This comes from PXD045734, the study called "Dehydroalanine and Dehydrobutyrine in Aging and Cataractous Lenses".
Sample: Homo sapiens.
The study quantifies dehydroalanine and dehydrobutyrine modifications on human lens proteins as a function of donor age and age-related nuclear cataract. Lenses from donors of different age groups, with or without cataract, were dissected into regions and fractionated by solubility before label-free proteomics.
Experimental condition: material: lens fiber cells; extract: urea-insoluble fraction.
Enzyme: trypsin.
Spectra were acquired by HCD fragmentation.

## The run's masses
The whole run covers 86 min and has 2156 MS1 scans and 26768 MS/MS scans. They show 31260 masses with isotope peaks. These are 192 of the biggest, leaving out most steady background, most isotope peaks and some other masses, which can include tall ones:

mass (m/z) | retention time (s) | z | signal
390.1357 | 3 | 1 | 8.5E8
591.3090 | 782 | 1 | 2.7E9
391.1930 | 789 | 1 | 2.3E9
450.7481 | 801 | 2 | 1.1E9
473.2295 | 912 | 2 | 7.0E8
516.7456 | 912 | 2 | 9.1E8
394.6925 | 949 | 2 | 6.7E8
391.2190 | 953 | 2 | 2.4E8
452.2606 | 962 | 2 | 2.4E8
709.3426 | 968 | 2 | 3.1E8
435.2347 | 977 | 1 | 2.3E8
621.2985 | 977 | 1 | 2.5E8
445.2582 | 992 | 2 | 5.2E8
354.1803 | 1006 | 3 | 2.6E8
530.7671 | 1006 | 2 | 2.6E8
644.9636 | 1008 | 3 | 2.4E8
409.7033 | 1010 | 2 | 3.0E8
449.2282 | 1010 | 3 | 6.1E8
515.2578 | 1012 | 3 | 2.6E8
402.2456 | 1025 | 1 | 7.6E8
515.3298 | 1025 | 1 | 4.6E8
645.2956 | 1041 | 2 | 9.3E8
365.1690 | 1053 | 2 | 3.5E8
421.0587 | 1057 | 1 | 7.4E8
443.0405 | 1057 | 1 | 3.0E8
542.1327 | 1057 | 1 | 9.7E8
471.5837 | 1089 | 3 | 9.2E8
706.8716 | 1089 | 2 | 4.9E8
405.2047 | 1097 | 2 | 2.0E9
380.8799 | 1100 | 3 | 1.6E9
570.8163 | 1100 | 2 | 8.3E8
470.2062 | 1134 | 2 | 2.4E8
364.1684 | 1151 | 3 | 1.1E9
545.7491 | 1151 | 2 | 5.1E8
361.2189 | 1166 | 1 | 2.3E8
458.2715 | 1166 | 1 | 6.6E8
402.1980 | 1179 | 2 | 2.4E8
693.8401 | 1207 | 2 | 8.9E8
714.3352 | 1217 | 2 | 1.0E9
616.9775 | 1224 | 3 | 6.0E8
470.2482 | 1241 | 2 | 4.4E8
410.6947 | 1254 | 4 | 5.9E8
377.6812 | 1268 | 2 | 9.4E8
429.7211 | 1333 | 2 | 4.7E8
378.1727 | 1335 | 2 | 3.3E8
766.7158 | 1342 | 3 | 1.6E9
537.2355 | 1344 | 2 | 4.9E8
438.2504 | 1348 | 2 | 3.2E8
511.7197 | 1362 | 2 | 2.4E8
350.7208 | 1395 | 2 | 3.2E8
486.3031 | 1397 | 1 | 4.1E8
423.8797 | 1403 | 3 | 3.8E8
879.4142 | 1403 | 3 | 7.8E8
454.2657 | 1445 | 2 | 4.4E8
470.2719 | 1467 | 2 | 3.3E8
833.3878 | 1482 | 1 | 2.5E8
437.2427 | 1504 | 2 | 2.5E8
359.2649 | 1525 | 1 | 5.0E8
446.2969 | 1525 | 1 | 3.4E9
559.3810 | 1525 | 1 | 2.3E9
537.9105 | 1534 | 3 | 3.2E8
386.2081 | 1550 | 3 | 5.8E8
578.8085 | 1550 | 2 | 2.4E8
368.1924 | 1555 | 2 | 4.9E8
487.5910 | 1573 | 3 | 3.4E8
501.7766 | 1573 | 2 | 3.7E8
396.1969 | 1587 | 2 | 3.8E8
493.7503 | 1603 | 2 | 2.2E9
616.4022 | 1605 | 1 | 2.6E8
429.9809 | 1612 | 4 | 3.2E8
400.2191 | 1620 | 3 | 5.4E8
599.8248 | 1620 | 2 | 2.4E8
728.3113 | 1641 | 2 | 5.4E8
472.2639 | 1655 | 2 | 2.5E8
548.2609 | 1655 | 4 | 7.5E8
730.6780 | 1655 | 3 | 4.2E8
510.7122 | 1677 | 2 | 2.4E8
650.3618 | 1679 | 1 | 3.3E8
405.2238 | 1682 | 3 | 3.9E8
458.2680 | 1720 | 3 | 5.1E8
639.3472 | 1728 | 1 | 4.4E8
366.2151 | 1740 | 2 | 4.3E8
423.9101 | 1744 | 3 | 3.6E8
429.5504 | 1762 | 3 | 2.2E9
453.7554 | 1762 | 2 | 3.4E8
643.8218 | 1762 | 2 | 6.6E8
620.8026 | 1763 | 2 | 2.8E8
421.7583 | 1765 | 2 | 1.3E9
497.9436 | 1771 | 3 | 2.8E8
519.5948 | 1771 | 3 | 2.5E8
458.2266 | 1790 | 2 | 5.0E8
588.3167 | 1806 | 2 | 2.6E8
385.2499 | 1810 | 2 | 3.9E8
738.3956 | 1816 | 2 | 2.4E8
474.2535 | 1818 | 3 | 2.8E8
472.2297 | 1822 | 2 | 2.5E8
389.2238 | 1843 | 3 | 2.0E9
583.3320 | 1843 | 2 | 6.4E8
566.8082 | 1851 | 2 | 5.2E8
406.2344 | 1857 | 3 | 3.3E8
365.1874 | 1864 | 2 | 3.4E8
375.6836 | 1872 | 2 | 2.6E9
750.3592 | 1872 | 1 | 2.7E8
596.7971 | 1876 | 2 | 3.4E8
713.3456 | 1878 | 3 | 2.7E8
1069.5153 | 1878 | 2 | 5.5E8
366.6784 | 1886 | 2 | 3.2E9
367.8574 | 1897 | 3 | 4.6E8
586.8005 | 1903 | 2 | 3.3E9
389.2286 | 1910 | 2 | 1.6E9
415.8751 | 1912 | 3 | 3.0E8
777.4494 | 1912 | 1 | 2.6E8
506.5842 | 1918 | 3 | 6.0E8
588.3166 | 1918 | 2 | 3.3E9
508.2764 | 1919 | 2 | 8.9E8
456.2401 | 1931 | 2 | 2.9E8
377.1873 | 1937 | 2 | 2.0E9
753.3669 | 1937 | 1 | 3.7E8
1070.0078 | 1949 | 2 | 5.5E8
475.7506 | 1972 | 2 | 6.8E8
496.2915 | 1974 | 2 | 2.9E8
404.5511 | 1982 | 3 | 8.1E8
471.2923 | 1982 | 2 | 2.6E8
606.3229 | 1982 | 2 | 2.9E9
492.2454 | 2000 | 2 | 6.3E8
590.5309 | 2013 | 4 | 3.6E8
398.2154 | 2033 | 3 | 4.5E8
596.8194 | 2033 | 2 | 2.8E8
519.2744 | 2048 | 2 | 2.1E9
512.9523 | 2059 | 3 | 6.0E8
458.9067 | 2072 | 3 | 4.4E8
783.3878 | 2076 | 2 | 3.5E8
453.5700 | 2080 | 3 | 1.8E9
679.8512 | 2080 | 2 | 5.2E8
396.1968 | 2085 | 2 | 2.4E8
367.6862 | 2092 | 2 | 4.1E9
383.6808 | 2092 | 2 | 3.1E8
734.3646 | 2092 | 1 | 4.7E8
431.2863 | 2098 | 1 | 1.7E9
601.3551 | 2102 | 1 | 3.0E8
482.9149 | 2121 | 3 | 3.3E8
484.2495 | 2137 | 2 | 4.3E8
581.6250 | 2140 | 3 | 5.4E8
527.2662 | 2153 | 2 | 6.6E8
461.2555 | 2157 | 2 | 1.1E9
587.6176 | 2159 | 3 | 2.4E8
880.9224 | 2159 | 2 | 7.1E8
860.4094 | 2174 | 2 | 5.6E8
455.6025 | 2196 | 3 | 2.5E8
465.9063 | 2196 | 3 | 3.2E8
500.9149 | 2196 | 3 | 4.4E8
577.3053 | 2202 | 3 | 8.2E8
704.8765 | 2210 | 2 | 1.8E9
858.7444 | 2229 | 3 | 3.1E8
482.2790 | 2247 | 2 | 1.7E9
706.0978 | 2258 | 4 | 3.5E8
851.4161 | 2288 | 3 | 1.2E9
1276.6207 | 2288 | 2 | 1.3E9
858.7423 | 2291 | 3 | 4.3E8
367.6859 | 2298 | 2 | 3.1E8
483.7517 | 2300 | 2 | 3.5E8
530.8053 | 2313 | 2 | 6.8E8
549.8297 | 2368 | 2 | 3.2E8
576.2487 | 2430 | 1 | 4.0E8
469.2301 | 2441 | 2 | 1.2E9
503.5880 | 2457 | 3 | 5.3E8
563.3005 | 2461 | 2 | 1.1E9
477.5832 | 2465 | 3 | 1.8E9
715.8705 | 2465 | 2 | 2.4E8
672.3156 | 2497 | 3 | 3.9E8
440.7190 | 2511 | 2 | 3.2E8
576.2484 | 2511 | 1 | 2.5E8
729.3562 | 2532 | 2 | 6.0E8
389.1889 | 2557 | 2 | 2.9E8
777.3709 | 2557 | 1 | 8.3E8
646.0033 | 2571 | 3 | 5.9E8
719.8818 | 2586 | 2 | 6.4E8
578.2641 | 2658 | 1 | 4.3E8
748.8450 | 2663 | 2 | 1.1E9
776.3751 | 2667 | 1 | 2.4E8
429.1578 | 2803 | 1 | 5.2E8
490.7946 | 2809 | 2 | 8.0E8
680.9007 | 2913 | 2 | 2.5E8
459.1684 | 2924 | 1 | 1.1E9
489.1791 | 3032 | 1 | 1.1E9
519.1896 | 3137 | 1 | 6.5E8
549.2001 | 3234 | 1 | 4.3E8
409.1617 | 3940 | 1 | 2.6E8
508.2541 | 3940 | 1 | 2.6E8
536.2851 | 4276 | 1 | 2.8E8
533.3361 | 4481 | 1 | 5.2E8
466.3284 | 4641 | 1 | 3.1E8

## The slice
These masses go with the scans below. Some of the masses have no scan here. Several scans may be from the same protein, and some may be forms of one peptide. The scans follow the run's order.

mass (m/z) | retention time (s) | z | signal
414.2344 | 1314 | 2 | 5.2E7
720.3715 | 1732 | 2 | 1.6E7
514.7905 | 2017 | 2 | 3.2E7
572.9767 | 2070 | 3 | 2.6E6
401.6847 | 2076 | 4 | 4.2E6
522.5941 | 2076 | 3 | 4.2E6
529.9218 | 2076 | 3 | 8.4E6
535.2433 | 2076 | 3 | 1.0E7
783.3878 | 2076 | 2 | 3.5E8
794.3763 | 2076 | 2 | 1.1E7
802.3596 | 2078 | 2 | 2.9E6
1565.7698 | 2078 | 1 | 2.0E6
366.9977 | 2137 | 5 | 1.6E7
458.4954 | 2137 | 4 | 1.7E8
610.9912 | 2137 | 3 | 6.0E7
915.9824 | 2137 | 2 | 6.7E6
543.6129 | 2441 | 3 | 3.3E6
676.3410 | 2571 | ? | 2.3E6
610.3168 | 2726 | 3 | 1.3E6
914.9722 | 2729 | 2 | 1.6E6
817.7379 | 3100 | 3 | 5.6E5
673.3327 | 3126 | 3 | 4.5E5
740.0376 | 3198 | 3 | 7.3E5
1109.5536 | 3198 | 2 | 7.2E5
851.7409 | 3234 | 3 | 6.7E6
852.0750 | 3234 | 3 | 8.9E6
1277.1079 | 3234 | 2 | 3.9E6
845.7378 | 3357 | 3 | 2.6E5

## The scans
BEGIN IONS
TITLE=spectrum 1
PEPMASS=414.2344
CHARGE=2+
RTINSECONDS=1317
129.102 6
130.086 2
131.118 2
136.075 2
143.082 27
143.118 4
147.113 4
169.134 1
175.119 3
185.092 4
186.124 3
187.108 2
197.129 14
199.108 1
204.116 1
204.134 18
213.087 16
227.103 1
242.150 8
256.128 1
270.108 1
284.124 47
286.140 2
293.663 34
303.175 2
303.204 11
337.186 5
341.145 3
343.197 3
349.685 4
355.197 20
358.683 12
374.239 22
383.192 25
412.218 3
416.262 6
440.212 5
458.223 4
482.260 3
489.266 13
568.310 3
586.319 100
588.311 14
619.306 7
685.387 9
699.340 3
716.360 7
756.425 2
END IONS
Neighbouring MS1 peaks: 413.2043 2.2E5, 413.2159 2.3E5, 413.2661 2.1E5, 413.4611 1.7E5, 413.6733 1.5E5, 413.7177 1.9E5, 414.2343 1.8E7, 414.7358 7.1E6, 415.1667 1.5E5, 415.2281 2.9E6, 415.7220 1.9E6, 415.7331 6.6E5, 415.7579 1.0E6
Assignments: y1-H2O = 129.102 | y1-NH3 = 130.086 | b2 = 143.082 | y1 = 147.113 | internal-VP-CO = 169.134 | internal-PD-CO = 185.092 | y2-H2O = 186.124 | y2-NH3 = 187.108 | internal-VP = 197.129 | y2 = 204.134 | internal-PD = 213.087 | b3 = 242.150 | internal-PDA = 284.124 | internal-DAV = 286.140 | y6 2+ = 293.663 | y3 = 303.204 | y7 2+ = 343.197 | y4 = 374.239 | internal-AVPD = 383.192 | internal-PDAVG = 440.212 | y5 = 489.266 | y6-H2O = 568.310 | y6 = 586.319 | y7 = 685.387 | y8 = 756.425
Sequence: AAVPDAVGK, 0.99
From: Sodium/potassium-transporting ATPase subunit alpha-1 (ATP1A1, P05023) (or a close relative)

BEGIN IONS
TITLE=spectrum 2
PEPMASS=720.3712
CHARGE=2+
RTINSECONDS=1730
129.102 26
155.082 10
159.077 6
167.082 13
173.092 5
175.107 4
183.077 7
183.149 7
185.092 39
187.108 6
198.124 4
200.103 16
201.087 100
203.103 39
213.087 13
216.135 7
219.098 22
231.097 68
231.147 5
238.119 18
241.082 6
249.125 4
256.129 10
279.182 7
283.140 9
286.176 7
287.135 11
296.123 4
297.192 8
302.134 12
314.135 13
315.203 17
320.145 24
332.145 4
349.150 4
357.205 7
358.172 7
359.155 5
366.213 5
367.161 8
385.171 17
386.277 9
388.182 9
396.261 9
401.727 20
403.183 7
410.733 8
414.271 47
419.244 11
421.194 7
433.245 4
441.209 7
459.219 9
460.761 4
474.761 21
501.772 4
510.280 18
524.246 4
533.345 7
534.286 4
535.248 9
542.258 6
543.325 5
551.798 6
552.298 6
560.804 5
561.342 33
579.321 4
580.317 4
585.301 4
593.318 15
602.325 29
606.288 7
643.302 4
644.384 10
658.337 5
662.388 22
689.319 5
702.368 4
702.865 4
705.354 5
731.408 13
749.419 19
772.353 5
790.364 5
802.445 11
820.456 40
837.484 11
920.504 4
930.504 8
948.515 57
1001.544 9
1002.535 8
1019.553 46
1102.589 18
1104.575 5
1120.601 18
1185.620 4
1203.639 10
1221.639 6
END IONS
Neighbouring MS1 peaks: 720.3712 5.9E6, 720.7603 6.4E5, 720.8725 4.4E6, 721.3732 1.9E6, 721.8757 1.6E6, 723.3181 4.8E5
Assignments: internal-AT-H2O = 155.082 | internal-SA = 159.077 | internal-AT = 173.092 | internal-TT-CO = 175.107 | internal-TT-H2O = 185.092 | internal-SV = 187.108 | b2-H2O = 198.124 | internal-AQ = 200.103 | y2-H2O = 201.087 | internal-TT = 203.103 | internal-TE-H2O = 213.087 | b2 = 216.135 | y2 = 219.098 | internal-TE = 231.097 | internal-FT = 249.125 | internal-SVV = 286.176 | internal-SAQ = 287.135 | b3-H2O = 297.192 | y3-H2O = 302.134 | internal-TTE-H2O = 314.135 | b3 = 315.203 | y3 = 320.145 | internal-TTE = 332.145 | internal-SAQA = 358.172 | a4 = 386.277 | internal-TSAQ = 388.182 | b4-H2O = 396.261 | b8-H2O 2+ = 401.727 | y4-H2O = 403.183 | b8 2+ = 410.733 | b4 = 414.271 | y4 = 421.194 | internal-SVVF = 433.245 | b9 2+ = 474.761 | b10-NH3 2+ = 501.772 | b10 2+ = 510.280 | a5 = 533.345 | b5-H2O = 543.325 | b11-H2O 2+ = 551.798 | b11-H2O 2+ isotope = 552.298 | b11 2+ = 560.804 | b5 = 561.342 | b12-H2O 2+ = 602.325 | b6 = 662.388 | b7-H2O = 731.408 | b7 = 749.419 | b8-H2O = 802.445 | b8 = 820.456 | b9-H2O = 930.504 | b9 = 948.515 | b10-H2O = 1001.544 | b10-NH3 = 1002.535 | b10 = 1019.553 | b11-H2O = 1102.589 | b11 = 1120.601 | b12-H2O = 1203.639 | b12 = 1221.639
Sequence: KSVVFTSAQATTEA, 0.99
From: Carbonic anhydrase 14 (CA14, Q9ULX7)

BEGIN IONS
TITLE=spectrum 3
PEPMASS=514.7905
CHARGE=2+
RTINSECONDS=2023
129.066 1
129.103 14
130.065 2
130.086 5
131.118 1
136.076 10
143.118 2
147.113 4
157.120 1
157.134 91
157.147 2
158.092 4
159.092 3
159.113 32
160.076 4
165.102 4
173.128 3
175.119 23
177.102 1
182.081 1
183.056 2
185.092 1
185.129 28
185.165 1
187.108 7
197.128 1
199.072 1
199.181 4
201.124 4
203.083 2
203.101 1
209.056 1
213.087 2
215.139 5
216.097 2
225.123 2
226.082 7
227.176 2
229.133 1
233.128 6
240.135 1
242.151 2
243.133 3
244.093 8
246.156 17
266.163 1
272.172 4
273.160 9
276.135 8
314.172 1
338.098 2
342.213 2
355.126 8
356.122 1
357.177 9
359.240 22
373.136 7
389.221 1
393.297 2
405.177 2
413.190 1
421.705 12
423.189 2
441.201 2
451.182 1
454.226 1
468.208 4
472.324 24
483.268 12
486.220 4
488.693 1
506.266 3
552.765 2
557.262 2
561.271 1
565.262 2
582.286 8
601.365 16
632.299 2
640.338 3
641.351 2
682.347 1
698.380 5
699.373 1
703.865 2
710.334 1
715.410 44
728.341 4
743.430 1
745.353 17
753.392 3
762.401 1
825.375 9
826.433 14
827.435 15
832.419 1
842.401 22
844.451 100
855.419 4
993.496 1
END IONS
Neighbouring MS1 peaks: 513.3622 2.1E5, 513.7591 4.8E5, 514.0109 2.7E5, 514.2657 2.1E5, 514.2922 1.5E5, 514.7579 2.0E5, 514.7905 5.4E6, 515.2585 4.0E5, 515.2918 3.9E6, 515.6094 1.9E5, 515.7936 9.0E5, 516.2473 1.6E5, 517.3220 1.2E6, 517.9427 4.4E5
Assignments: a2 = 157.134 | y1-NH3 = 158.092 | y1 = 175.119 | b2 = 185.129 | internal-LL-CO = 199.181 | internal-IE-CO = 215.139 | internal-EN-CO = 216.097 | internal-IE-H2O = 225.123 | internal-EN-H2O = 226.082 | internal-LL = 227.176 | y2-NH3 = 229.133 | internal-IE = 243.133 | internal-EN = 244.093 | y2 = 246.156 | b3 = 314.172 | y3-NH3 = 342.213 | internal-ENE-H2O = 355.126 | internal-IEN = 357.177 | y3 = 359.240 | internal-ENE = 373.136 | y4 = 472.324 | internal-IENE = 486.220 | b5 = 557.262 | y5 = 601.365 | y6-NH3 = 698.380 | y6 = 715.410 | y7 = 844.451
Sequence: AIENELLAR, 0.99
From: Glutathione synthetase (GSS, P48637)

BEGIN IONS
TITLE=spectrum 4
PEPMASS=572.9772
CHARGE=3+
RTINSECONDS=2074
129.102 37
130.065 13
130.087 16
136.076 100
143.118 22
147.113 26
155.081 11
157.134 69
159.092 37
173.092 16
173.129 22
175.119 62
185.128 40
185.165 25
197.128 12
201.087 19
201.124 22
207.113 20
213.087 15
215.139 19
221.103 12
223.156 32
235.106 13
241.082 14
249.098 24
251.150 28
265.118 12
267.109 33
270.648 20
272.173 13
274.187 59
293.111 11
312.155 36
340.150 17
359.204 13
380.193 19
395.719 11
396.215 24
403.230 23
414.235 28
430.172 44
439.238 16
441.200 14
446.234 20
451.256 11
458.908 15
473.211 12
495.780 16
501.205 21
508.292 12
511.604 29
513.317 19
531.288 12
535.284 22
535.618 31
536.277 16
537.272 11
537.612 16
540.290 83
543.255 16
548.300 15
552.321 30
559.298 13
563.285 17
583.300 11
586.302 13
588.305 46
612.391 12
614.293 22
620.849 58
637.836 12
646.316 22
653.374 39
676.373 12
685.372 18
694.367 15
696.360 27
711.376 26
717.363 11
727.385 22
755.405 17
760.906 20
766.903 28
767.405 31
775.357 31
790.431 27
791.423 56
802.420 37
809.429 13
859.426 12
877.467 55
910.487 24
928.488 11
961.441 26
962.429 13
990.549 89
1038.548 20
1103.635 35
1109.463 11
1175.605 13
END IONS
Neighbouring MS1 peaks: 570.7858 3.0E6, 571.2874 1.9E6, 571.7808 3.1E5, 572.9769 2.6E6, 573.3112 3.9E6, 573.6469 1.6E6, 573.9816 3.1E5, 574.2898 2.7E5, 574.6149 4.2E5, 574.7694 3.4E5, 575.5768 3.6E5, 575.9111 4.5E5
Assignments: immonium Y = 136.076 | a2 = 157.134 | y1 = 175.119 | b2 = 185.128 | y4 2+ = 270.648 | y2 = 274.187 | internal-EHI = 380.193 | y6 2+ = 395.719 | y3 = 403.230 | internal-YEH = 430.172 | y7 2+ = 439.238 | y8 2+ = 495.780 | y12 3+ = 511.604 | y13 3+ = 535.284 | y13 3+ isotope = 535.618 | y4 = 540.290 | internal-YEHI = 543.255 | y9 2+ = 552.321 | a5 = 586.302 | b5 = 614.293 | y10 2+ = 620.849 | y5 = 653.374 | y11-H2O 2+ = 676.373 | y11 2+ = 685.372 | b6 = 727.385 | y12 2+ = 766.903 | y12 2+ isotope = 767.405 | y6 = 790.431 | y13 2+ = 802.420 | y7 = 877.467 | y8 = 990.549 | y9 = 1103.635
Sequence: IAYEHILSHLHEVR, 0.99
From: Carbonic anhydrase 14 (CA14, Q9ULX7)

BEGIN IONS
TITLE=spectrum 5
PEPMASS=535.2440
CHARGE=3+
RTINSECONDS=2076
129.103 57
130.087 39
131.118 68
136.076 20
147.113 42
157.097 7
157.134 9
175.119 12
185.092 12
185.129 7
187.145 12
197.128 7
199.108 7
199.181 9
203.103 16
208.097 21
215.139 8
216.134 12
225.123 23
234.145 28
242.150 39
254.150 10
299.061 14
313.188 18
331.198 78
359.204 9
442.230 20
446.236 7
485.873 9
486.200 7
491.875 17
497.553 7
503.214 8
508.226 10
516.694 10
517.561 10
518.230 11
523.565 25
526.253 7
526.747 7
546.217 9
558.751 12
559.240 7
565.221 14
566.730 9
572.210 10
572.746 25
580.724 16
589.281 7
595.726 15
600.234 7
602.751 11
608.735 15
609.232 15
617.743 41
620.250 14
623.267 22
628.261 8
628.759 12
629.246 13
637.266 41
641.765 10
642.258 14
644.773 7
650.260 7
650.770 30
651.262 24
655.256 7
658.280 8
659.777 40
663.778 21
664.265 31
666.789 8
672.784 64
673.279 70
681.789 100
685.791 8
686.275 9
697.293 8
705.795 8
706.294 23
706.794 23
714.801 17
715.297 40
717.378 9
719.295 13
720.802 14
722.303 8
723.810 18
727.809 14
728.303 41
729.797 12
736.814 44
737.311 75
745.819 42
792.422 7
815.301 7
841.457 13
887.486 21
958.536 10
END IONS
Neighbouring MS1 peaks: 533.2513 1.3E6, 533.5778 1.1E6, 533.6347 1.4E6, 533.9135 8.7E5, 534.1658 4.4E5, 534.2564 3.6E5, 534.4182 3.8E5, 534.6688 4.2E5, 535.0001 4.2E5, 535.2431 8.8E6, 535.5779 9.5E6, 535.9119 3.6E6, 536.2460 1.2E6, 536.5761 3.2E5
Assignments: y1-H2O = 129.103 | y1-NH3 = 130.087 | y1 = 147.113 | y3-H2O 2+ = 157.097 | y2-H2O = 216.134 | b2-NH3 = 225.123 | y2 = 234.145 | b2 = 242.150 | y3-H2O = 313.188 | y3 = 331.198 | y4-H2O = 442.230 | y9 2+ = 546.217 | y5 = 589.281 | y10 2+ = 602.751 | y11-NH3 2+ = 644.773 | y12-H2O 2+ = 672.784 | y12-NH3 2+ = 673.279 | y12 2+ = 681.789 | y13-H2O 2+ = 736.814 | y13-NH3 2+ = 737.311 | y13 2+ = 745.819
Sequence: LQGTLFSTEEEPSK with a calcium ion in place of two protons (+37.947 Da) (unlocalised), 0.90
From: Carbonic anhydrase 14 (CA14, Q9ULX7)

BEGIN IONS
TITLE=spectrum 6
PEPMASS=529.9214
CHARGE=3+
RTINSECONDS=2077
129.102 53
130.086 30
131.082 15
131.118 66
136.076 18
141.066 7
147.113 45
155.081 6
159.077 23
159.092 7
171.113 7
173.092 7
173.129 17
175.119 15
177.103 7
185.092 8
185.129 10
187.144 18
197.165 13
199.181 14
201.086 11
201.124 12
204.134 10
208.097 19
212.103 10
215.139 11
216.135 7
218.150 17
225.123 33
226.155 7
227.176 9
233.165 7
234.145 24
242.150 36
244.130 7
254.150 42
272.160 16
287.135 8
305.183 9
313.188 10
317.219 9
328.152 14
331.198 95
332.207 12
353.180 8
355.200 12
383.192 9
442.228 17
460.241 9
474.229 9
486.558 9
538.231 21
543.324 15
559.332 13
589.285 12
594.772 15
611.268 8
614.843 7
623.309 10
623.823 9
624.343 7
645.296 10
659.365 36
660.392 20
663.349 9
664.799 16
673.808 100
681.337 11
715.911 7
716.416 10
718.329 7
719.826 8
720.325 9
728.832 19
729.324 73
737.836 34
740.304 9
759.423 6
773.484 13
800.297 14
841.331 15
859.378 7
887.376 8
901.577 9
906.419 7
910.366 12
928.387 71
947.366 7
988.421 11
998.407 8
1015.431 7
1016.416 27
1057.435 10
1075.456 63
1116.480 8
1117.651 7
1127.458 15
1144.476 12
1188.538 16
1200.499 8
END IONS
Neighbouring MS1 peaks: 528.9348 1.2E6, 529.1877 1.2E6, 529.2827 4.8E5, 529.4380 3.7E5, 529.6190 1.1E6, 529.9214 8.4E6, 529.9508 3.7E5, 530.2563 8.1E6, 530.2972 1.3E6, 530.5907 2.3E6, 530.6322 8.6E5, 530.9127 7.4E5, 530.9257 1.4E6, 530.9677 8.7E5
Relative to scan 5, this peptide measures about 15.97 Da lighter. The peaks in common include scan 5's b2, y1, y2, y3 and y5. Shifted by that mass, divided by the ion's charge: that scan's y9 2+ to 538.231, y10 2+ to 594.772, y12 2+ to 673.808, y13 2+ to 737.836.
Assignments: y1-H2O = 129.102 | y1-NH3 = 130.086 | internal-GT-CO = 131.082 | internal-GT-H2O = 141.066 | y1 = 147.113 | internal-GT = 159.077 | internal-PS = 185.092 | internal-TL-CO = 187.144 | internal-TL = 215.139 | y2-H2O = 216.135 | b2-NH3 = 225.123 | y2 = 234.145 | b2 = 242.150 | internal-GTL-H2O = 254.150 | internal-GTL = 272.160 | internal-QGT = 287.135 | y3-H2O = 313.188 | y3 = 331.198 | b4-NH3 = 383.192 | y4-H2O = 442.228 | y4 = 460.241 | y9 2+ = 538.231 | y5 = 589.285 | y10 2+ = 594.772 | y11 2+ = 645.296 | y12-H2O 2+ = 664.799 | y12 2+ = 673.808 | y13-H2O 2+ = 728.832 | y13-NH3 2+ = 729.324 | y13 2+ = 737.836 | y6 = 740.304 | y8 = 928.387 | y9-H2O = 1057.435 | y9 = 1075.456 | y10 = 1188.538
Sequence: LQGTLFSTEEEPSK with a sodium ion in place of a proton (+21.982 Da); the site is not settled, 0.90
From: Carbonic anhydrase 14 (CA14, Q9ULX7)

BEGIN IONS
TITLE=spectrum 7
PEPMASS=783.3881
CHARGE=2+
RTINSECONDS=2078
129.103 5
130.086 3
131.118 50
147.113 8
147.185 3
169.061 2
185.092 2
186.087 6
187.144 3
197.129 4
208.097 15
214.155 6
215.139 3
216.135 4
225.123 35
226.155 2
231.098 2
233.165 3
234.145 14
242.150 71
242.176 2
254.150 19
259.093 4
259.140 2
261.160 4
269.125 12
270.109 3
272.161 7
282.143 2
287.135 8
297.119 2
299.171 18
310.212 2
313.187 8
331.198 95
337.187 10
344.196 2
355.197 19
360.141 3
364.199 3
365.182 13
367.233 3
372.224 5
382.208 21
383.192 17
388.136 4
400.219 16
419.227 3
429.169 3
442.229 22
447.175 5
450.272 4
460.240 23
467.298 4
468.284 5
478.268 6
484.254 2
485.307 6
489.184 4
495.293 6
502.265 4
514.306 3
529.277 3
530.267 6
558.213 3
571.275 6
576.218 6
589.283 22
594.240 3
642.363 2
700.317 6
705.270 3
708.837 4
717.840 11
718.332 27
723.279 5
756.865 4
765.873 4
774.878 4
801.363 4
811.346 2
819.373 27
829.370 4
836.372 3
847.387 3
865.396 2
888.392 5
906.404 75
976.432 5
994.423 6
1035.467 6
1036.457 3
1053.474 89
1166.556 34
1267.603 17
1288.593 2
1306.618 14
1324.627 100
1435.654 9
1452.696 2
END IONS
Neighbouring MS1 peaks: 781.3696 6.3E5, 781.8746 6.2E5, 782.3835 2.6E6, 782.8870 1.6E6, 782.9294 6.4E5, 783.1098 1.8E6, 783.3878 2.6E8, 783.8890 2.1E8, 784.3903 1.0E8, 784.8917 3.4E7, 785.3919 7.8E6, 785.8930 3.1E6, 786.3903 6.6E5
Against scan 6, the neutral mass is about 21.98 Da lighter. The peaks in common include that scan's b2, y1, y2, y3, y4 and y5. Shifted by that mass: that scan's y6 to 718.332, y8 to 906.404, y9 to 1053.474, y10 to 1166.556.
Assignments: y1-H2O = 129.103 | y1-NH3 = 130.086 | y1 = 147.113 | internal-PS = 185.092 | internal-QG = 186.087 | internal-TL-CO = 187.144 | internal-TL-H2O = 197.129 | a2 = 214.155 | internal-TL = 215.139 | y2-H2O = 216.135 | b2-NH3 = 225.123 | internal-TE = 231.098 | internal-LF-CO = 233.165 | y2 = 234.145 | b2 = 242.150 | internal-GTL-H2O = 254.150 | internal-EE = 259.093 | internal-LF = 261.160 | internal-QGT-H2O = 269.125 | internal-GTL = 272.161 | b3-NH3 = 282.143 | internal-QGT = 287.135 | b3 = 299.171 | y3-H2O = 313.187 | y3 = 331.198 | internal-TEE = 360.141 | a4 = 372.224 | b4-H2O = 382.208 | b4-NH3 = 383.192 | internal-EEE = 388.136 | b4 = 400.219 | internal-GTLF = 419.227 | y4-H2O = 442.229 | internal-STEE = 447.175 | y4 = 460.240 | internal-TEEE = 489.184 | b5-H2O = 495.293 | y5-H2O = 571.275 | y5 = 589.283 | b6-H2O = 642.363 | y6-H2O = 700.317 | y13-H2O 2+ = 717.840 | y6 = 718.332 | p-NH3 2+ = 774.878 | y7-H2O = 801.363 | y7 = 819.373 | y8-H2O = 888.392 | y8 = 906.404 | y9-H2O = 1035.467 | y9 = 1053.474 | y10 = 1166.556 | y11 = 1267.603 | y12-H2O = 1306.618 | y12 = 1324.627 | y13-NH3 = 1435.654 | y13 = 1452.696
Sequence: LQGTLFSTEEEPSK, 0.99
From: Carbonic anhydrase 14 (CA14, Q9ULX7)

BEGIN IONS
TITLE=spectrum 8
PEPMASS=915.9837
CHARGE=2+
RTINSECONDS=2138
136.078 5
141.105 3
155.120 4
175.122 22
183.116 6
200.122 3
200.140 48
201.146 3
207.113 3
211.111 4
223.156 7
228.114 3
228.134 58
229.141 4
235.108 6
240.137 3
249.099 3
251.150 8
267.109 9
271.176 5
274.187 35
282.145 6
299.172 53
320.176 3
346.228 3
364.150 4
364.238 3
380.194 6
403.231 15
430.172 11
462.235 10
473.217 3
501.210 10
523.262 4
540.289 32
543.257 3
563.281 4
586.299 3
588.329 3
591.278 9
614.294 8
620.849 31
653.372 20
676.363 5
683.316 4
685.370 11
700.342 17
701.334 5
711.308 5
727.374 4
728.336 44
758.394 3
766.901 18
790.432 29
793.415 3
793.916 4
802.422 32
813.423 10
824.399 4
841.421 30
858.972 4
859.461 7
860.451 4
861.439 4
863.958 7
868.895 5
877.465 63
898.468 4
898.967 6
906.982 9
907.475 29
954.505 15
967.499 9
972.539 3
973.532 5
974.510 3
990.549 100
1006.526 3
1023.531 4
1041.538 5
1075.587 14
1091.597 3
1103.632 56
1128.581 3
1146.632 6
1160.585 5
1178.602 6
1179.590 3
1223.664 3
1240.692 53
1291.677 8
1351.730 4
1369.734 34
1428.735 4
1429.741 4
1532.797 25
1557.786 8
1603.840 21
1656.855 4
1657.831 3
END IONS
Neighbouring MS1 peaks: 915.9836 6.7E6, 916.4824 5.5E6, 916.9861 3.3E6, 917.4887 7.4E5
Compared with scan 4, this peptide measures about 114.04 Da heavier. Shared peaks include scan 4's y6, y7, y8, y9, y10 2+, y11 2+, y12 2+ and y13 2+. Shifted by that mass: that scan's b2 to 299.172 (b3 here), b5 to 728.336 (b6 here), b6 to 841.421 (b7 here).
Assignments: immonium Y = 136.078 | y1 = 175.122 | a2 = 200.140 | internal-AY-CO = 207.113 | internal-HI-CO = 223.156 | b2 = 228.134 | internal-AY = 235.108 | internal-EH-H2O = 249.099 | internal-HI = 251.150 | internal-EH = 267.109 | a3 = 271.176 | y2 = 274.187 | b3-NH3 = 282.145 | b3 = 299.172 | internal-AYE = 364.150 | internal-EHI = 380.194 | y3 = 403.231 | internal-YEH = 430.172 | b4 = 462.235 | internal-AYEH = 501.210 | y4-NH3 = 523.262 | y4 = 540.289 | internal-YEHI = 543.257 | a5 = 563.281 | b5 = 591.278 | y10 2+ = 620.849 | y5 = 653.372 | y11-H2O 2+ = 676.363 | y11 2+ = 685.370 | a6 = 700.342 | b6-NH3 = 711.308 | b6 = 728.336 | y12-NH3 2+ = 758.394 | y12 2+ = 766.901 | y6 = 790.432 | y13-H2O 2+ = 793.415 | y13-H2O 2+ isotope = 793.916 | y13 2+ = 802.422 | a7 = 813.423 | b7-NH3 = 824.399 | b7 = 841.421 | y14 2+ = 858.972 | y7-H2O = 859.461 | y7 = 877.465 | p-H2O 2+ = 906.982 | p-NH3 2+ = 907.475 | b8 = 954.505 | y8-H2O = 972.539 | y8 = 990.549 | b9-H2O = 1023.531 | b9 = 1041.538 | y9 = 1103.632 | b10-H2O = 1160.585 | b10 = 1178.602 | y10-NH3 = 1223.664 | y10 = 1240.692 | b11 = 1291.677 | y11-H2O = 1351.730 | y11 = 1369.734 | b12 = 1428.735 | b12 isotope = 1429.741 | y12 = 1532.797 | b13 = 1557.786 | y13 = 1603.840 | b14 = 1656.855
Sequence: NIAYEHILSHLHEVR, 0.99
From: Carbonic anhydrase 14 (CA14, Q9ULX7)

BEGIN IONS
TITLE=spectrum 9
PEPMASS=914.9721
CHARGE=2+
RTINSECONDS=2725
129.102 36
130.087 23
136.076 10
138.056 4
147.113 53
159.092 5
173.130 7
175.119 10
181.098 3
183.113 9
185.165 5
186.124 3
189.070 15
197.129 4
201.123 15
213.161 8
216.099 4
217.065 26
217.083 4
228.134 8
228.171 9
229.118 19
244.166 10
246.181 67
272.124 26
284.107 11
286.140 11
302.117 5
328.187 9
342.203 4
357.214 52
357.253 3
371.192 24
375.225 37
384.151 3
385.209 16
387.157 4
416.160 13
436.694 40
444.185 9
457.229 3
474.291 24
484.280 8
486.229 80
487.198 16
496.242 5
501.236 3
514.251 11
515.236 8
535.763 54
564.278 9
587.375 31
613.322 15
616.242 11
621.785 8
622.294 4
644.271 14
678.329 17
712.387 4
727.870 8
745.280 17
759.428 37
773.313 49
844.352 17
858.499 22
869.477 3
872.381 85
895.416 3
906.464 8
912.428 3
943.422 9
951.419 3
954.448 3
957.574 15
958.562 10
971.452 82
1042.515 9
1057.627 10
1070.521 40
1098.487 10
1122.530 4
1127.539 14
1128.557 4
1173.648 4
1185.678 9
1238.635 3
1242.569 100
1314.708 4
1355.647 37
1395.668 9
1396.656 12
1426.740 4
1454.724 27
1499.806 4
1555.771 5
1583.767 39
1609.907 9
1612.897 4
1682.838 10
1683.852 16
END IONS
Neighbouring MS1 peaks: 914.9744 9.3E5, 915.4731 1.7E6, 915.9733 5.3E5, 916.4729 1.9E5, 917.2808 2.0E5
Assignments: y1-H2O = 129.102 | y1-NH3 = 130.087 | y1 = 147.113 | internal-S[Dehydrated]I = 183.113 | internal-LV-CO = 185.165 | a2 = 189.070 | internal-EV-CO = 201.123 | internal-LV = 213.161 | b2 = 217.065 | internal-IN = 228.134 | y2-H2O = 228.171 | internal-EV = 229.118 | y2 = 246.181 | internal-VGD = 272.124 | internal-GDL = 286.140 | internal-EVV = 328.187 | internal-LVE = 342.203 | y3-H2O = 357.214 | internal-VVGD = 371.192 | y3 = 375.225 | internal-VGDL = 385.209 | b4 = 444.185 | internal-EEVV = 457.229 | y4 = 474.291 | b5 = 515.236 | y5 = 587.375 | b6 = 644.271 | y7 = 759.428 | b7 = 773.313 | y8 = 858.499 | b8 = 872.381 | p-NH3 2+ = 906.464 | y9 = 957.574 | b9 = 971.452 | b10 = 1070.521 | b11 = 1127.539 | y11 = 1185.678 | b12 = 1242.569 | y12 = 1314.708 | b13 = 1355.647 | b14 = 1454.724 | y14 = 1499.806 | a15 = 1555.771 | b15 = 1583.767 | y15 = 1612.897 | b16 = 1682.838 | b16 isotope = 1683.852
Sequence: M[Oxidation]S[Dehydrated]INAEEVVVGDLVEVK, 0.90
From: Sodium/potassium-transporting ATPase subunit alpha-1 (ATP1A1, P05023)

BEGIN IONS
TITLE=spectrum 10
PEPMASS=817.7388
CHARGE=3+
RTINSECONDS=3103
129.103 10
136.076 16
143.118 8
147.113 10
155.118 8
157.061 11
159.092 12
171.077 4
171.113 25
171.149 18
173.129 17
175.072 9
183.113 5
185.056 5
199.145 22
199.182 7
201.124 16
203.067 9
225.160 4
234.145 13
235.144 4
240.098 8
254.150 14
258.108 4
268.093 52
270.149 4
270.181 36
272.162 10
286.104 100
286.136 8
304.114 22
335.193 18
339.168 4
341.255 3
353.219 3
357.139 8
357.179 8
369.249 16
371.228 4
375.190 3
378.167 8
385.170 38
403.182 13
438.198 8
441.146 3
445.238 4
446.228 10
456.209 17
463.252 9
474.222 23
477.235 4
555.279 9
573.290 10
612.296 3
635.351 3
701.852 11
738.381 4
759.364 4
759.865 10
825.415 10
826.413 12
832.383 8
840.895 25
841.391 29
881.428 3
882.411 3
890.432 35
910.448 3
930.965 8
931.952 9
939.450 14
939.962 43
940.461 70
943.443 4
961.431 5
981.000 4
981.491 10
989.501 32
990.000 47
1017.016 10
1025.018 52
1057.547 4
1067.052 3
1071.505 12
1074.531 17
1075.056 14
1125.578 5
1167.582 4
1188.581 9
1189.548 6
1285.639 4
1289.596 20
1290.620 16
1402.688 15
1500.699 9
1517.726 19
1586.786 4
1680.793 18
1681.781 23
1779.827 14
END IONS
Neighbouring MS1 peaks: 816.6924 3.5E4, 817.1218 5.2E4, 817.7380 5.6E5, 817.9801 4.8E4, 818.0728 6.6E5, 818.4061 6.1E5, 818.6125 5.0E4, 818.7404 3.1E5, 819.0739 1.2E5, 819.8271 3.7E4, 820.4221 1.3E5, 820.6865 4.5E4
Assignments: -
Sequence: no confident match

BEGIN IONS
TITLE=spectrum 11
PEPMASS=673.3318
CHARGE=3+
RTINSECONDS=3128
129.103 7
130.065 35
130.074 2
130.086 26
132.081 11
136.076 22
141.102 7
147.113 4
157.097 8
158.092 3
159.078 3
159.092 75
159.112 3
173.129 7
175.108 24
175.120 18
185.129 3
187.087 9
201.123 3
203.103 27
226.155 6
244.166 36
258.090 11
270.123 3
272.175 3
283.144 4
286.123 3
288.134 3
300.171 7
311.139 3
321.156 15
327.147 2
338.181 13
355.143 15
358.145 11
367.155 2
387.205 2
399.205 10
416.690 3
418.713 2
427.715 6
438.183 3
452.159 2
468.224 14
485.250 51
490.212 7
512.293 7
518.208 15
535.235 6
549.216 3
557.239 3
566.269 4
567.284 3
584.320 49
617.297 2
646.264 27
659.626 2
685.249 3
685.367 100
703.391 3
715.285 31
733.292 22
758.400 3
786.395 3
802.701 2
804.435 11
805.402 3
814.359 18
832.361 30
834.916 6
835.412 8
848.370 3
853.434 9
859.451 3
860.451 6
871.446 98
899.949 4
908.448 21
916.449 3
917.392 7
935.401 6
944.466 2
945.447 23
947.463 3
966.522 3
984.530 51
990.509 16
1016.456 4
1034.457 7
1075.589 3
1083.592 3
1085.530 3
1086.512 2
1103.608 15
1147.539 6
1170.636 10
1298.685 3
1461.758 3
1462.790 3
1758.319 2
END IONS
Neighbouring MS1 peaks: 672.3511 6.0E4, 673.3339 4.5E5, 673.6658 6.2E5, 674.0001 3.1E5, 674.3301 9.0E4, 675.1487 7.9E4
Assignments: immonium Y = 136.076 | y1-NH3 = 158.092 | immonium W = 159.092 | internal-TV-CO = 173.129 | a2 = 175.108 | y1 = 175.120 | internal-TV = 201.123 | b2 = 203.103 | internal-PC[Carbamidomethyl] = 258.090 | internal-WT-H2O = 270.123 | internal-LW-CO = 272.175 | internal-FY-CO = 283.144 | internal-WT = 288.134 | internal-LW = 300.171 | internal-FY = 311.139 | y2-NH3 = 321.156 | y2 = 338.181 | internal-PPC[Carbamidomethyl] = 355.143 | internal-WTV = 387.205 | y6-NH3 2+ = 427.715 | internal-C[Carbamidomethyl]YQ = 452.159 | y3-NH3 = 468.224 | y3 = 485.250 | internal-PPC[Carbamidomethyl]Y = 518.208 | internal-PC[Carbamidomethyl]YQ = 549.216 | b5 = 557.239 | y4-NH3 = 567.284 | y4 = 584.320 | internal-PPC[Carbamidomethyl]YQ = 646.264 | y5 = 685.367 | internal-PPC[Carbamidomethyl]YQS = 733.292 | b7 = 848.370 | y6-H2O = 853.434 | y6 = 871.446 | y14-NH3 2+ = 899.949 | y14 2+ = 908.448 | b8-H2O = 917.392 | b8 = 935.401 | y7-H2O = 966.522 | y7 = 984.530 | b9-H2O = 1016.456 | b9 = 1034.457 | y8 = 1083.592 | b10 = 1147.539 | y9 = 1170.636 | y10 = 1298.685 | y11 = 1461.758
Sequence: TTPPC[Carbamidomethyl]YQSVLWTVFYR, 0.99
From: Carbonic anhydrase 14 (CA14, Q9ULX7)

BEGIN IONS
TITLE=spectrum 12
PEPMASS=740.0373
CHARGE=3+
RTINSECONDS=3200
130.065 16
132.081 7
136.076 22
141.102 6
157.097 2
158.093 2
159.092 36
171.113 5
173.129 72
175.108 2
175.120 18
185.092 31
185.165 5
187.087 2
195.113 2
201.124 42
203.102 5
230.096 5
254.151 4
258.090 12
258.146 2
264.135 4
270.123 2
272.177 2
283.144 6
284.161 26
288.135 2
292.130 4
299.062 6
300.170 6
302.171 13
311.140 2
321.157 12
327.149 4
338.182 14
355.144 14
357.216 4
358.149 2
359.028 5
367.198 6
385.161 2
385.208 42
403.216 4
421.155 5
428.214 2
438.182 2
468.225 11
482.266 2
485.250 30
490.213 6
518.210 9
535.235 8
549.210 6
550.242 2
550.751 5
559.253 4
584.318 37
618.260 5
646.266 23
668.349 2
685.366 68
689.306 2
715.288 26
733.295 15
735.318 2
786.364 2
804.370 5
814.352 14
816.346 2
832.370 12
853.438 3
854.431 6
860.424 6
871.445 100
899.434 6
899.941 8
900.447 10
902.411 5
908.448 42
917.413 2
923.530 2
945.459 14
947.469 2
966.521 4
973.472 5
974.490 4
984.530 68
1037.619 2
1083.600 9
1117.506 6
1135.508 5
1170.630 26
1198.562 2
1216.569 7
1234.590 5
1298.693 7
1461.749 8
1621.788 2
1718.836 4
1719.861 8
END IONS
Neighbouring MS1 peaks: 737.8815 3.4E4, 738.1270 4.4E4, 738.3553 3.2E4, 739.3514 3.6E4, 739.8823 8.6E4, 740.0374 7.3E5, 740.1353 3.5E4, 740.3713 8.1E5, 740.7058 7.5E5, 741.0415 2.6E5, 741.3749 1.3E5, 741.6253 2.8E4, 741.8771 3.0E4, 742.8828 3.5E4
Compared with scan 11, the neutral mass is about 200.12 Da heavier. The peaks in common include that scan's y5, y6, y7, y8, y9, y10, y11 and y14 2+. Shifted by that mass: that scan's b2 to 403.216 (b4 here), b8 to 1135.508 (b10 here).
Assignments: immonium Y = 136.076 | y1-NH3 = 158.093 | immonium W = 159.092 | a2 = 173.129 | internal-TT-CO = 175.108 | y1 = 175.120 | internal-TT-H2O = 185.092 | internal-PP = 195.113 | b2 = 201.124 | internal-TT = 203.102 | internal-PC[Carbamidomethyl]-CO = 230.096 | internal-PC[Carbamidomethyl] = 258.090 | internal-YQ-CO = 264.135 | internal-WT-H2O = 270.123 | internal-LW-CO = 272.177 | internal-FY-CO = 283.144 | b3-H2O = 284.161 | internal-WT = 288.135 | internal-YQ = 292.130 | internal-LW = 300.170 | b3 = 302.171 | internal-FY = 311.140 | y2-NH3 = 321.157 | y2 = 338.182 | internal-PPC[Carbamidomethyl] = 355.144 | b4-H2O = 385.208 | b4 = 403.216 | internal-PC[Carbamidomethyl]Y = 421.155 | y3-NH3 = 468.225 | y3 = 485.250 | internal-PPC[Carbamidomethyl]Y = 518.210 | internal-PC[Carbamidomethyl]YQ = 549.210 | y4 = 584.318 | internal-PPC[Carbamidomethyl]YQ = 646.266 | y5 = 685.366 | internal-PPC[Carbamidomethyl]YQS = 733.295 | internal-PC[Carbamidomethyl]YQSV = 735.318 | y6-H2O = 853.438 | y6 = 871.445 | y14-H2O 2+ = 899.434 | y14-NH3 2+ = 899.941 | y14-NH3 2+ isotope = 900.447 | b8-H2O = 902.411 | y14 2+ = 908.448 | y7-H2O = 966.521 | y7 = 984.530 | y8 = 1083.600 | b10-H2O = 1117.506 | b10 = 1135.508 | y9 = 1170.630 | b11-H2O = 1216.569 | y10 = 1298.693 | y11 = 1461.749 | y12 = 1621.788 | y13 = 1718.836
Sequence: SLTTPPC[Carbamidomethyl]YQSVLWTVFYR, 0.99
From: Carbonic anhydrase 14 (CA14, Q9ULX7)

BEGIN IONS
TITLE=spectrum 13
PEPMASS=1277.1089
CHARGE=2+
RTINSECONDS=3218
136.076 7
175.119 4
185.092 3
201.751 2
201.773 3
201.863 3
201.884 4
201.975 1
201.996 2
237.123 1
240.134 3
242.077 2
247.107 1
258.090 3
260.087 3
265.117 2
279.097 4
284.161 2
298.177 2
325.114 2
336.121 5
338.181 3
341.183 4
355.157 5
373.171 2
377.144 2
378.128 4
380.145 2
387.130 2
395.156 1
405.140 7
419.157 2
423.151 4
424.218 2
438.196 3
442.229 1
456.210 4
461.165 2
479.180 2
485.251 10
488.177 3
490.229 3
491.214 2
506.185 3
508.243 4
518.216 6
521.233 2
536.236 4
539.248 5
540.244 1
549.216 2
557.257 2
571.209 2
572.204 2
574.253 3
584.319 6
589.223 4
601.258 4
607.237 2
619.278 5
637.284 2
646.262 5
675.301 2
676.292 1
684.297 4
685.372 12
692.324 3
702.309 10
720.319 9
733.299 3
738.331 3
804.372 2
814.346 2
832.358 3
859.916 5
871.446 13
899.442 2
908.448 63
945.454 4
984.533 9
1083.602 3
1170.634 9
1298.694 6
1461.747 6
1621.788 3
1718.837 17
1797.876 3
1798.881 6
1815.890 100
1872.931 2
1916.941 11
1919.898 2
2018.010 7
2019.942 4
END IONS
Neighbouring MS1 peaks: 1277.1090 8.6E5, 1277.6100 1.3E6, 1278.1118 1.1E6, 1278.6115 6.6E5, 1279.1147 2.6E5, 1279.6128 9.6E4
Against scan 12, the neutral mass is about 335.11 Da heavier. The peaks in common include scan 12's y7, y8, y9, y10, y11, y12, y13 and y14 2+. Moved by the same mass: scan 12's b2 to 536.236 (b5 here), b3 to 637.284 (b6 here), b4 to 738.331 (b7 here).
Assignments: immonium Y = 136.076 | y1 = 175.119 | internal-N[Deamidated]GS-H2O = 242.077 | internal-PC[Carbamidomethyl] = 258.090 | internal-N[Deamidated]GS = 260.087 | b2 = 279.097 | b3 = 336.121 | y2 = 338.181 | internal-N[Deamidated]GSL = 373.171 | a4 = 395.156 | b4-H2O = 405.140 | b4 = 423.151 | y3 = 485.251 | a5 = 508.243 | b5 = 536.236 | internal-PC[Carbamidomethyl]YQ = 549.216 | y4 = 584.319 | b6-H2O = 619.278 | b6 = 637.284 | internal-PPC[Carbamidomethyl]YQ = 646.262 | y5 = 685.372 | b7-H2O = 720.319 | internal-PPC[Carbamidomethyl]YQS = 733.299 | b7 = 738.331 | y13 2+ = 859.916 | y6 = 871.446 | y14-H2O 2+ = 899.442 | y14 2+ = 908.448 | y7 = 984.533 | y8 = 1083.602 | y9 = 1170.634 | y10 = 1298.694 | y11 = 1461.747 | y12 = 1621.788 | y13 = 1718.837 | y14-H2O = 1797.876 | y14-NH3 = 1798.881 | y14 = 1815.890 | y15 = 1916.941
Sequence: YN[Deamidated]GSLTTPPC[Carbamidomethyl]YQSVLWTVFYR, 0.98
From: Carbonic anhydrase 14 (CA14, Q9ULX7)

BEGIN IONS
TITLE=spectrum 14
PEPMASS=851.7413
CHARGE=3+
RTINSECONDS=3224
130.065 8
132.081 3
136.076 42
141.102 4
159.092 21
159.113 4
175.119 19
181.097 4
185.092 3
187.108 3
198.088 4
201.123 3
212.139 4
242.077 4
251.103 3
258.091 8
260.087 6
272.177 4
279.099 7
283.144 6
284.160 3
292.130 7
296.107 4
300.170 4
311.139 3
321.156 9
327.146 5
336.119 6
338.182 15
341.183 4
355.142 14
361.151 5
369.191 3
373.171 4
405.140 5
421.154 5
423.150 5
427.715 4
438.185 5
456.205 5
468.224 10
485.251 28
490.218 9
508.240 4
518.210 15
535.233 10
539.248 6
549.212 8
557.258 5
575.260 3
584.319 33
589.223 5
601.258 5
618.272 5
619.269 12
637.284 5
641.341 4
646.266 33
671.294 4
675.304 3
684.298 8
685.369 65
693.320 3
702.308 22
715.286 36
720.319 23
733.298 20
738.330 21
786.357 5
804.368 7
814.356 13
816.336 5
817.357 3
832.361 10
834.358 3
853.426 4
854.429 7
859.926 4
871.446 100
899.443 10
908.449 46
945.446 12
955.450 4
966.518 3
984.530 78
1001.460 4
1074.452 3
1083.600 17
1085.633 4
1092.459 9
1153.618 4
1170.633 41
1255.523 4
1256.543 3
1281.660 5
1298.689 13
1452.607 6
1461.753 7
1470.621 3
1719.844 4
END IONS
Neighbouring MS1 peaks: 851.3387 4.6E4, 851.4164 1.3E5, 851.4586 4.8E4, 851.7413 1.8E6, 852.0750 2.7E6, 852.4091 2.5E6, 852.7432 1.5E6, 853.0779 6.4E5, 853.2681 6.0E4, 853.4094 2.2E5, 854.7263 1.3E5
The same neutral mass as scan 13, at another charge and at about the same time. Recurring here: that scan's y6, y7, y8, y9, y10, y11, y13 2+ and y14 2+.
Assignments: immonium Y = 136.076 | immonium W = 159.092 | internal-SV-CO = 159.113 | y1 = 175.119 | internal-SV = 187.108 | internal-SL = 201.123 | internal-N[Deamidated]GS-H2O = 242.077 | a2 = 251.103 | internal-PC[Carbamidomethyl] = 258.091 | internal-N[Deamidated]GS = 260.087 | internal-LW-CO = 272.177 | b2 = 279.099 | internal-FY-CO = 283.144 | internal-YQ = 292.130 | internal-LW = 300.170 | internal-FY = 311.139 | y2-NH3 = 321.156 | b3 = 336.119 | y2 = 338.182 | internal-PPC[Carbamidomethyl] = 355.142 | internal-N[Deamidated]GSL = 373.171 | b4-H2O = 405.140 | internal-PC[Carbamidomethyl]Y = 421.154 | b4 = 423.150 | y6-NH3 2+ = 427.715 | y3-NH3 = 468.224 | y3 = 485.251 | internal-PPC[Carbamidomethyl]Y = 518.210 | internal-PC[Carbamidomethyl]YQ = 549.212 | y4 = 584.319 | b6-H2O = 619.269 | b6 = 637.284 | y10-NH3 2+ = 641.341 | internal-PPC[Carbamidomethyl]YQ = 646.266 | y5 = 685.369 | b7-H2O = 720.319 | internal-PPC[Carbamidomethyl]YQS = 733.298 | b7 = 738.330 | y13 2+ = 859.926 | y6 = 871.446 | y14-H2O 2+ = 899.443 | y14 2+ = 908.449 | y7-H2O = 966.518 | y7 = 984.530 | b10-H2O = 1074.452 | y8 = 1083.600 | b10 = 1092.459 | y9 = 1170.633 | b11 = 1255.523 | y10-NH3 = 1281.660 | y10 = 1298.689 | b13-H2O = 1452.607 | y11 = 1461.753 | b13 = 1470.621
Sequence: YN[Deamidated]GSLTTPPC[Carbamidomethyl]YQSVLWTVFYR, 0.98
From: Carbonic anhydrase 14 (CA14, Q9ULX7)

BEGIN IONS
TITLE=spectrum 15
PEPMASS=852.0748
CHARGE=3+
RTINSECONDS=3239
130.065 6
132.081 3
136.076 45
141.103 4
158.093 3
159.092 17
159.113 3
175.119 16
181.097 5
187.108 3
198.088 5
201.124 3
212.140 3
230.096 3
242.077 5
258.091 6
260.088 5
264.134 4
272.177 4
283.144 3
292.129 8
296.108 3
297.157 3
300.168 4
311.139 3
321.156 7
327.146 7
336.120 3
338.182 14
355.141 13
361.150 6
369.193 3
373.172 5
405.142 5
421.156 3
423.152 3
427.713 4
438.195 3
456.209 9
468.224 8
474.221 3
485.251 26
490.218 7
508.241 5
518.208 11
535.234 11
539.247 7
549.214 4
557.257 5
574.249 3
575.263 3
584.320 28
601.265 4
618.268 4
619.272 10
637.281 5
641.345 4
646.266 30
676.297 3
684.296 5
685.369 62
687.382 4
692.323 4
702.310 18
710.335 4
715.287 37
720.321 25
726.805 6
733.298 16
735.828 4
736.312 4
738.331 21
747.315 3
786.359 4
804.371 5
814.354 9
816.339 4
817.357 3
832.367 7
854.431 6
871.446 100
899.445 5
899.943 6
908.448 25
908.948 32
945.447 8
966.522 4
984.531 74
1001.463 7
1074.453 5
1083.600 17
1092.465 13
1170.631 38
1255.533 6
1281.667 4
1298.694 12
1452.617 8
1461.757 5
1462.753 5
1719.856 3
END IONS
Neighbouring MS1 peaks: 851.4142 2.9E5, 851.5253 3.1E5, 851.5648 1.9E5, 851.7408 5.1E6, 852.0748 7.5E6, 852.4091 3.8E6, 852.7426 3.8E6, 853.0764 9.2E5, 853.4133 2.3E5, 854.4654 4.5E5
Assignments: immonium Y = 136.076 | y1-NH3 = 158.093 | immonium W = 159.092 | internal-SV-CO = 159.113 | y1 = 175.119 | internal-SV = 187.108 | internal-SL = 201.124 | internal-PC[Carbamidomethyl]-CO = 230.096 | internal-N[Deamidated]GS-H2O = 242.077 | internal-PC[Carbamidomethyl] = 258.091 | internal-N[Deamidated]GS = 260.088 | internal-YQ-CO = 264.134 | internal-LW-CO = 272.177 | internal-FY-CO = 283.144 | internal-YQ = 292.129 | internal-LW = 300.168 | internal-FY = 311.139 | y2-NH3 = 321.156 | b3 = 336.120 | y2 = 338.182 | internal-PPC[Carbamidomethyl] = 355.141 | internal-N[Deamidated]GSL = 373.172 | b4-H2O = 405.142 | internal-PC[Carbamidomethyl]Y = 421.156 | b4 = 423.152 | y6-NH3 2+ = 427.713 | y3-NH3 = 468.224 | y3 = 485.251 | internal-PPC[Carbamidomethyl]Y = 518.208 | internal-PC[Carbamidomethyl]YQ = 549.214 | y4 = 584.320 | b6-H2O = 619.272 | b6 = 637.281 | internal-PPC[Carbamidomethyl]YQ = 646.266 | y5 = 685.369 | a7 = 710.335 | b7-H2O = 720.321 | internal-PPC[Carbamidomethyl]YQS = 733.298 | b7 = 738.331 | y6 = 871.446 | y14-H2O 2+ = 899.445 | y14-NH3 2+ = 899.943 | y14 2+ = 908.448 | y14 2+ isotope = 908.948 | y7-H2O = 966.522 | y7 = 984.531 | b10-H2O = 1074.453 | y8 = 1083.600 | b10 = 1092.465 | y9 = 1170.631 | b11 = 1255.533 | y10-NH3 = 1281.667 | y10 = 1298.694 | b13-H2O = 1452.617 | y11 = 1461.757 | y11 isotope = 1462.753
Sequence: YN[Deamidated]GSLTTPPC[Carbamidomethyl]YQSVLWTVFYR isolated at M+1, 0.90
From: Carbonic anhydrase 14 (CA14, Q9ULX7)

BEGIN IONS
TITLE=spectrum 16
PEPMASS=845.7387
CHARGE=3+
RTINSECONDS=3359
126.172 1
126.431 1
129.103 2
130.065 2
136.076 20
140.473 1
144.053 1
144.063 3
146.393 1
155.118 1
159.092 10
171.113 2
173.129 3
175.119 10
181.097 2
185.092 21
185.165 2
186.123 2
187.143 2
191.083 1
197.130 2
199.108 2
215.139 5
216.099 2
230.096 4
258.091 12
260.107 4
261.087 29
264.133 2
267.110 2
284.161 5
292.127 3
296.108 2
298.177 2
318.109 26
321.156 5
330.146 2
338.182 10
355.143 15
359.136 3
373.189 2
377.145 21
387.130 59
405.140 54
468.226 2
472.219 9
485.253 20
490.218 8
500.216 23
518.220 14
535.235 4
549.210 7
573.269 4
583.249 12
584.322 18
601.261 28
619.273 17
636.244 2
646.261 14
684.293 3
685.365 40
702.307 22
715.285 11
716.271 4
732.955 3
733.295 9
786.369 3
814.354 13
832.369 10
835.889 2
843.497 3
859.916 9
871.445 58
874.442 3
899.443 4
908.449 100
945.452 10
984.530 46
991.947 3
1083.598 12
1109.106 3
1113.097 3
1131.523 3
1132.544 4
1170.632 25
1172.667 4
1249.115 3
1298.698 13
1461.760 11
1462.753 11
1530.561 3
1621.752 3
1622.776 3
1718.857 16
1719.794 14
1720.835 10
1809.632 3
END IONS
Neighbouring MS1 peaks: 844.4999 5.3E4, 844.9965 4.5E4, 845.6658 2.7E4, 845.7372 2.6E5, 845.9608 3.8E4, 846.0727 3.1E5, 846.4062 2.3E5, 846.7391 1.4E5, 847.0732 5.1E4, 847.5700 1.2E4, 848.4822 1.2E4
Relative to scan 14, this peptide measures about 18.01 Da lighter. Shared peaks include that scan's y6, y7, y8, y9, y10, y11, y13 2+ and y14 2+. Shifted by that mass: scan 14's b2 to 261.087, b3 to 318.109, b4 to 405.140, b6 to 619.273.
Assignments: immonium Y = 136.076 | immonium W = 159.092 | internal-TP-CO = 171.113 | y1 = 175.119 | internal-TP-H2O = 181.097 | internal-LT-CO = 187.143 | internal-LT-H2O = 197.130 | internal-TP = 199.108 | internal-LT = 215.139 | internal-QS = 216.099 | internal-PC[Carbamidomethyl]-CO = 230.096 | internal-PC[Carbamidomethyl] = 258.091 | b2 = 261.087 | internal-YQ-CO = 264.133 | internal-YQ = 292.127 | b3 = 318.109 | y2-NH3 = 321.156 | y2 = 338.182 | internal-PPC[Carbamidomethyl] = 355.143 | a4 = 377.145 | b4-H2O = 387.130 | b4 = 405.140 | y3-NH3 = 468.226 | y3 = 485.253 | b5-H2O = 500.216 | b5 = 518.220 | internal-PC[Carbamidomethyl]YQ = 549.210 | y4 = 584.322 | b6-H2O = 601.261 | b6 = 619.273 | internal-PC[Carbamidomethyl]YQS = 636.244 | internal-PPC[Carbamidomethyl]YQ = 646.261 | y5 = 685.365 | b7-H2O = 702.307 | internal-PPC[Carbamidomethyl]YQS = 733.295 | y13 2+ = 859.916 | y6 = 871.445 | y14-H2O 2+ = 899.443 | y14 2+ = 908.449 | y7 = 984.530 | y8 = 1083.598 | y9 = 1170.632 | y10 = 1298.698 | y11 = 1461.760 | y11 isotope = 1462.753
Sequence: YN[Ammonia-loss]GSLTTPPC[Carbamidomethyl]YQSVLWTVFYR, 0.70
From: Carbonic anhydrase 14 (CA14, Q9ULX7), if the peptide is right

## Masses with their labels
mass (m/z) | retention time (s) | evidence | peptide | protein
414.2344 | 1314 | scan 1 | AAVPDAVGK | ATP1A1 (or a close relative)
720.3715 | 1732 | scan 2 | KSVVFTSAQATTEA | CA14
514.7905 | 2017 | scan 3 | AIENELLAR | GSS
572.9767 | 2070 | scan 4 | IAYEHILSHLHEVR | CA14
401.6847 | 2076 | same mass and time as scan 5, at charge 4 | LQGTLFSTEEEPSK and a calcium ion in place of two protons (+37.947 Da), position not fixed by the fragments | CA14
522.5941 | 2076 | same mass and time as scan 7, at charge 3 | LQGTLFSTEEEPSK | CA14
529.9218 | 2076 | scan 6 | LQGTLFSTEEEPSK plus a sodium ion in place of a proton (+21.982 Da), site not determined | CA14
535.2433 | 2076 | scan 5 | LQGTLFSTEEEPSK + a calcium ion in place of two protons (+37.947 Da) (site open) | CA14
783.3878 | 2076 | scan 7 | LQGTLFSTEEEPSK | CA14
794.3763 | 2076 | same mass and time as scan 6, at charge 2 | LQGTLFSTEEEPSK plus a sodium ion in place of a proton (+21.982 Da), site not determined | CA14
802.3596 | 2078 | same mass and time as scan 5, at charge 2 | LQGTLFSTEEEPSK and a calcium ion in place of two protons (+37.947 Da), position not fixed by the fragments | CA14
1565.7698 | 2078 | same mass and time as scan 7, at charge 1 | LQGTLFSTEEEPSK | CA14
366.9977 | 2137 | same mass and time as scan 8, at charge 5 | NIAYEHILSHLHEVR | CA14
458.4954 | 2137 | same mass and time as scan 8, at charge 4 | NIAYEHILSHLHEVR | CA14
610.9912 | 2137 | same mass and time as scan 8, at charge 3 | NIAYEHILSHLHEVR | CA14
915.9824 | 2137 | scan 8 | NIAYEHILSHLHEVR | CA14
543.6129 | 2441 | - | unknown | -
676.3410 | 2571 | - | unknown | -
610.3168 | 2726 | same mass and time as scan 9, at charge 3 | M[Oxidation]S[Dehydrated]INAEEVVVGDLVEVK | ATP1A1
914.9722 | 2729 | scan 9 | M[Oxidation]S[Dehydrated]INAEEVVVGDLVEVK | ATP1A1
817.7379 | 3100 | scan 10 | unknown | -
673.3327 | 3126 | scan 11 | TTPPC[Carbamidomethyl]YQSVLWTVFYR | CA14
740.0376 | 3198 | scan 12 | SLTTPPC[Carbamidomethyl]YQSVLWTVFYR | CA14
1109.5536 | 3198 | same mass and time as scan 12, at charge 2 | SLTTPPC[Carbamidomethyl]YQSVLWTVFYR | CA14
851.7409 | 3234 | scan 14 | YN[Deamidated]GSLTTPPC[Carbamidomethyl]YQSVLWTVFYR | CA14
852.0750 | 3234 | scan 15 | YN[Deamidated]GSLTTPPC[Carbamidomethyl]YQSVLWTVFYR isolated at M+1 | CA14
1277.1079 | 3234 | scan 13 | YN[Deamidated]GSLTTPPC[Carbamidomethyl]YQSVLWTVFYR | CA14
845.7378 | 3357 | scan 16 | YN[Ammonia-loss]GSLTTPPC[Carbamidomethyl]YQSVLWTVFYR (uncertain) | CA14, if the peptide is right

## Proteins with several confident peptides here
- Scans 1 and 9: 2 peptides of Sodium/potassium-transporting ATPase subunit alpha-1 (ATP1A1, P05023). These scans cover residues 178-194 and 597-605 of its 1023 residues. 1 of the peptides could also come from a close relative.
- Scans 2, 4, 5, 6, 7, 8, 11, 12, 13, 14 and 15: 7 peptides of Carbonic anhydrase 14 (CA14, Q9ULX7). These scans cover residues 171-185, 212-232, 244-257 and 324-337 of its 337 residues. Scan 16 may belong here too.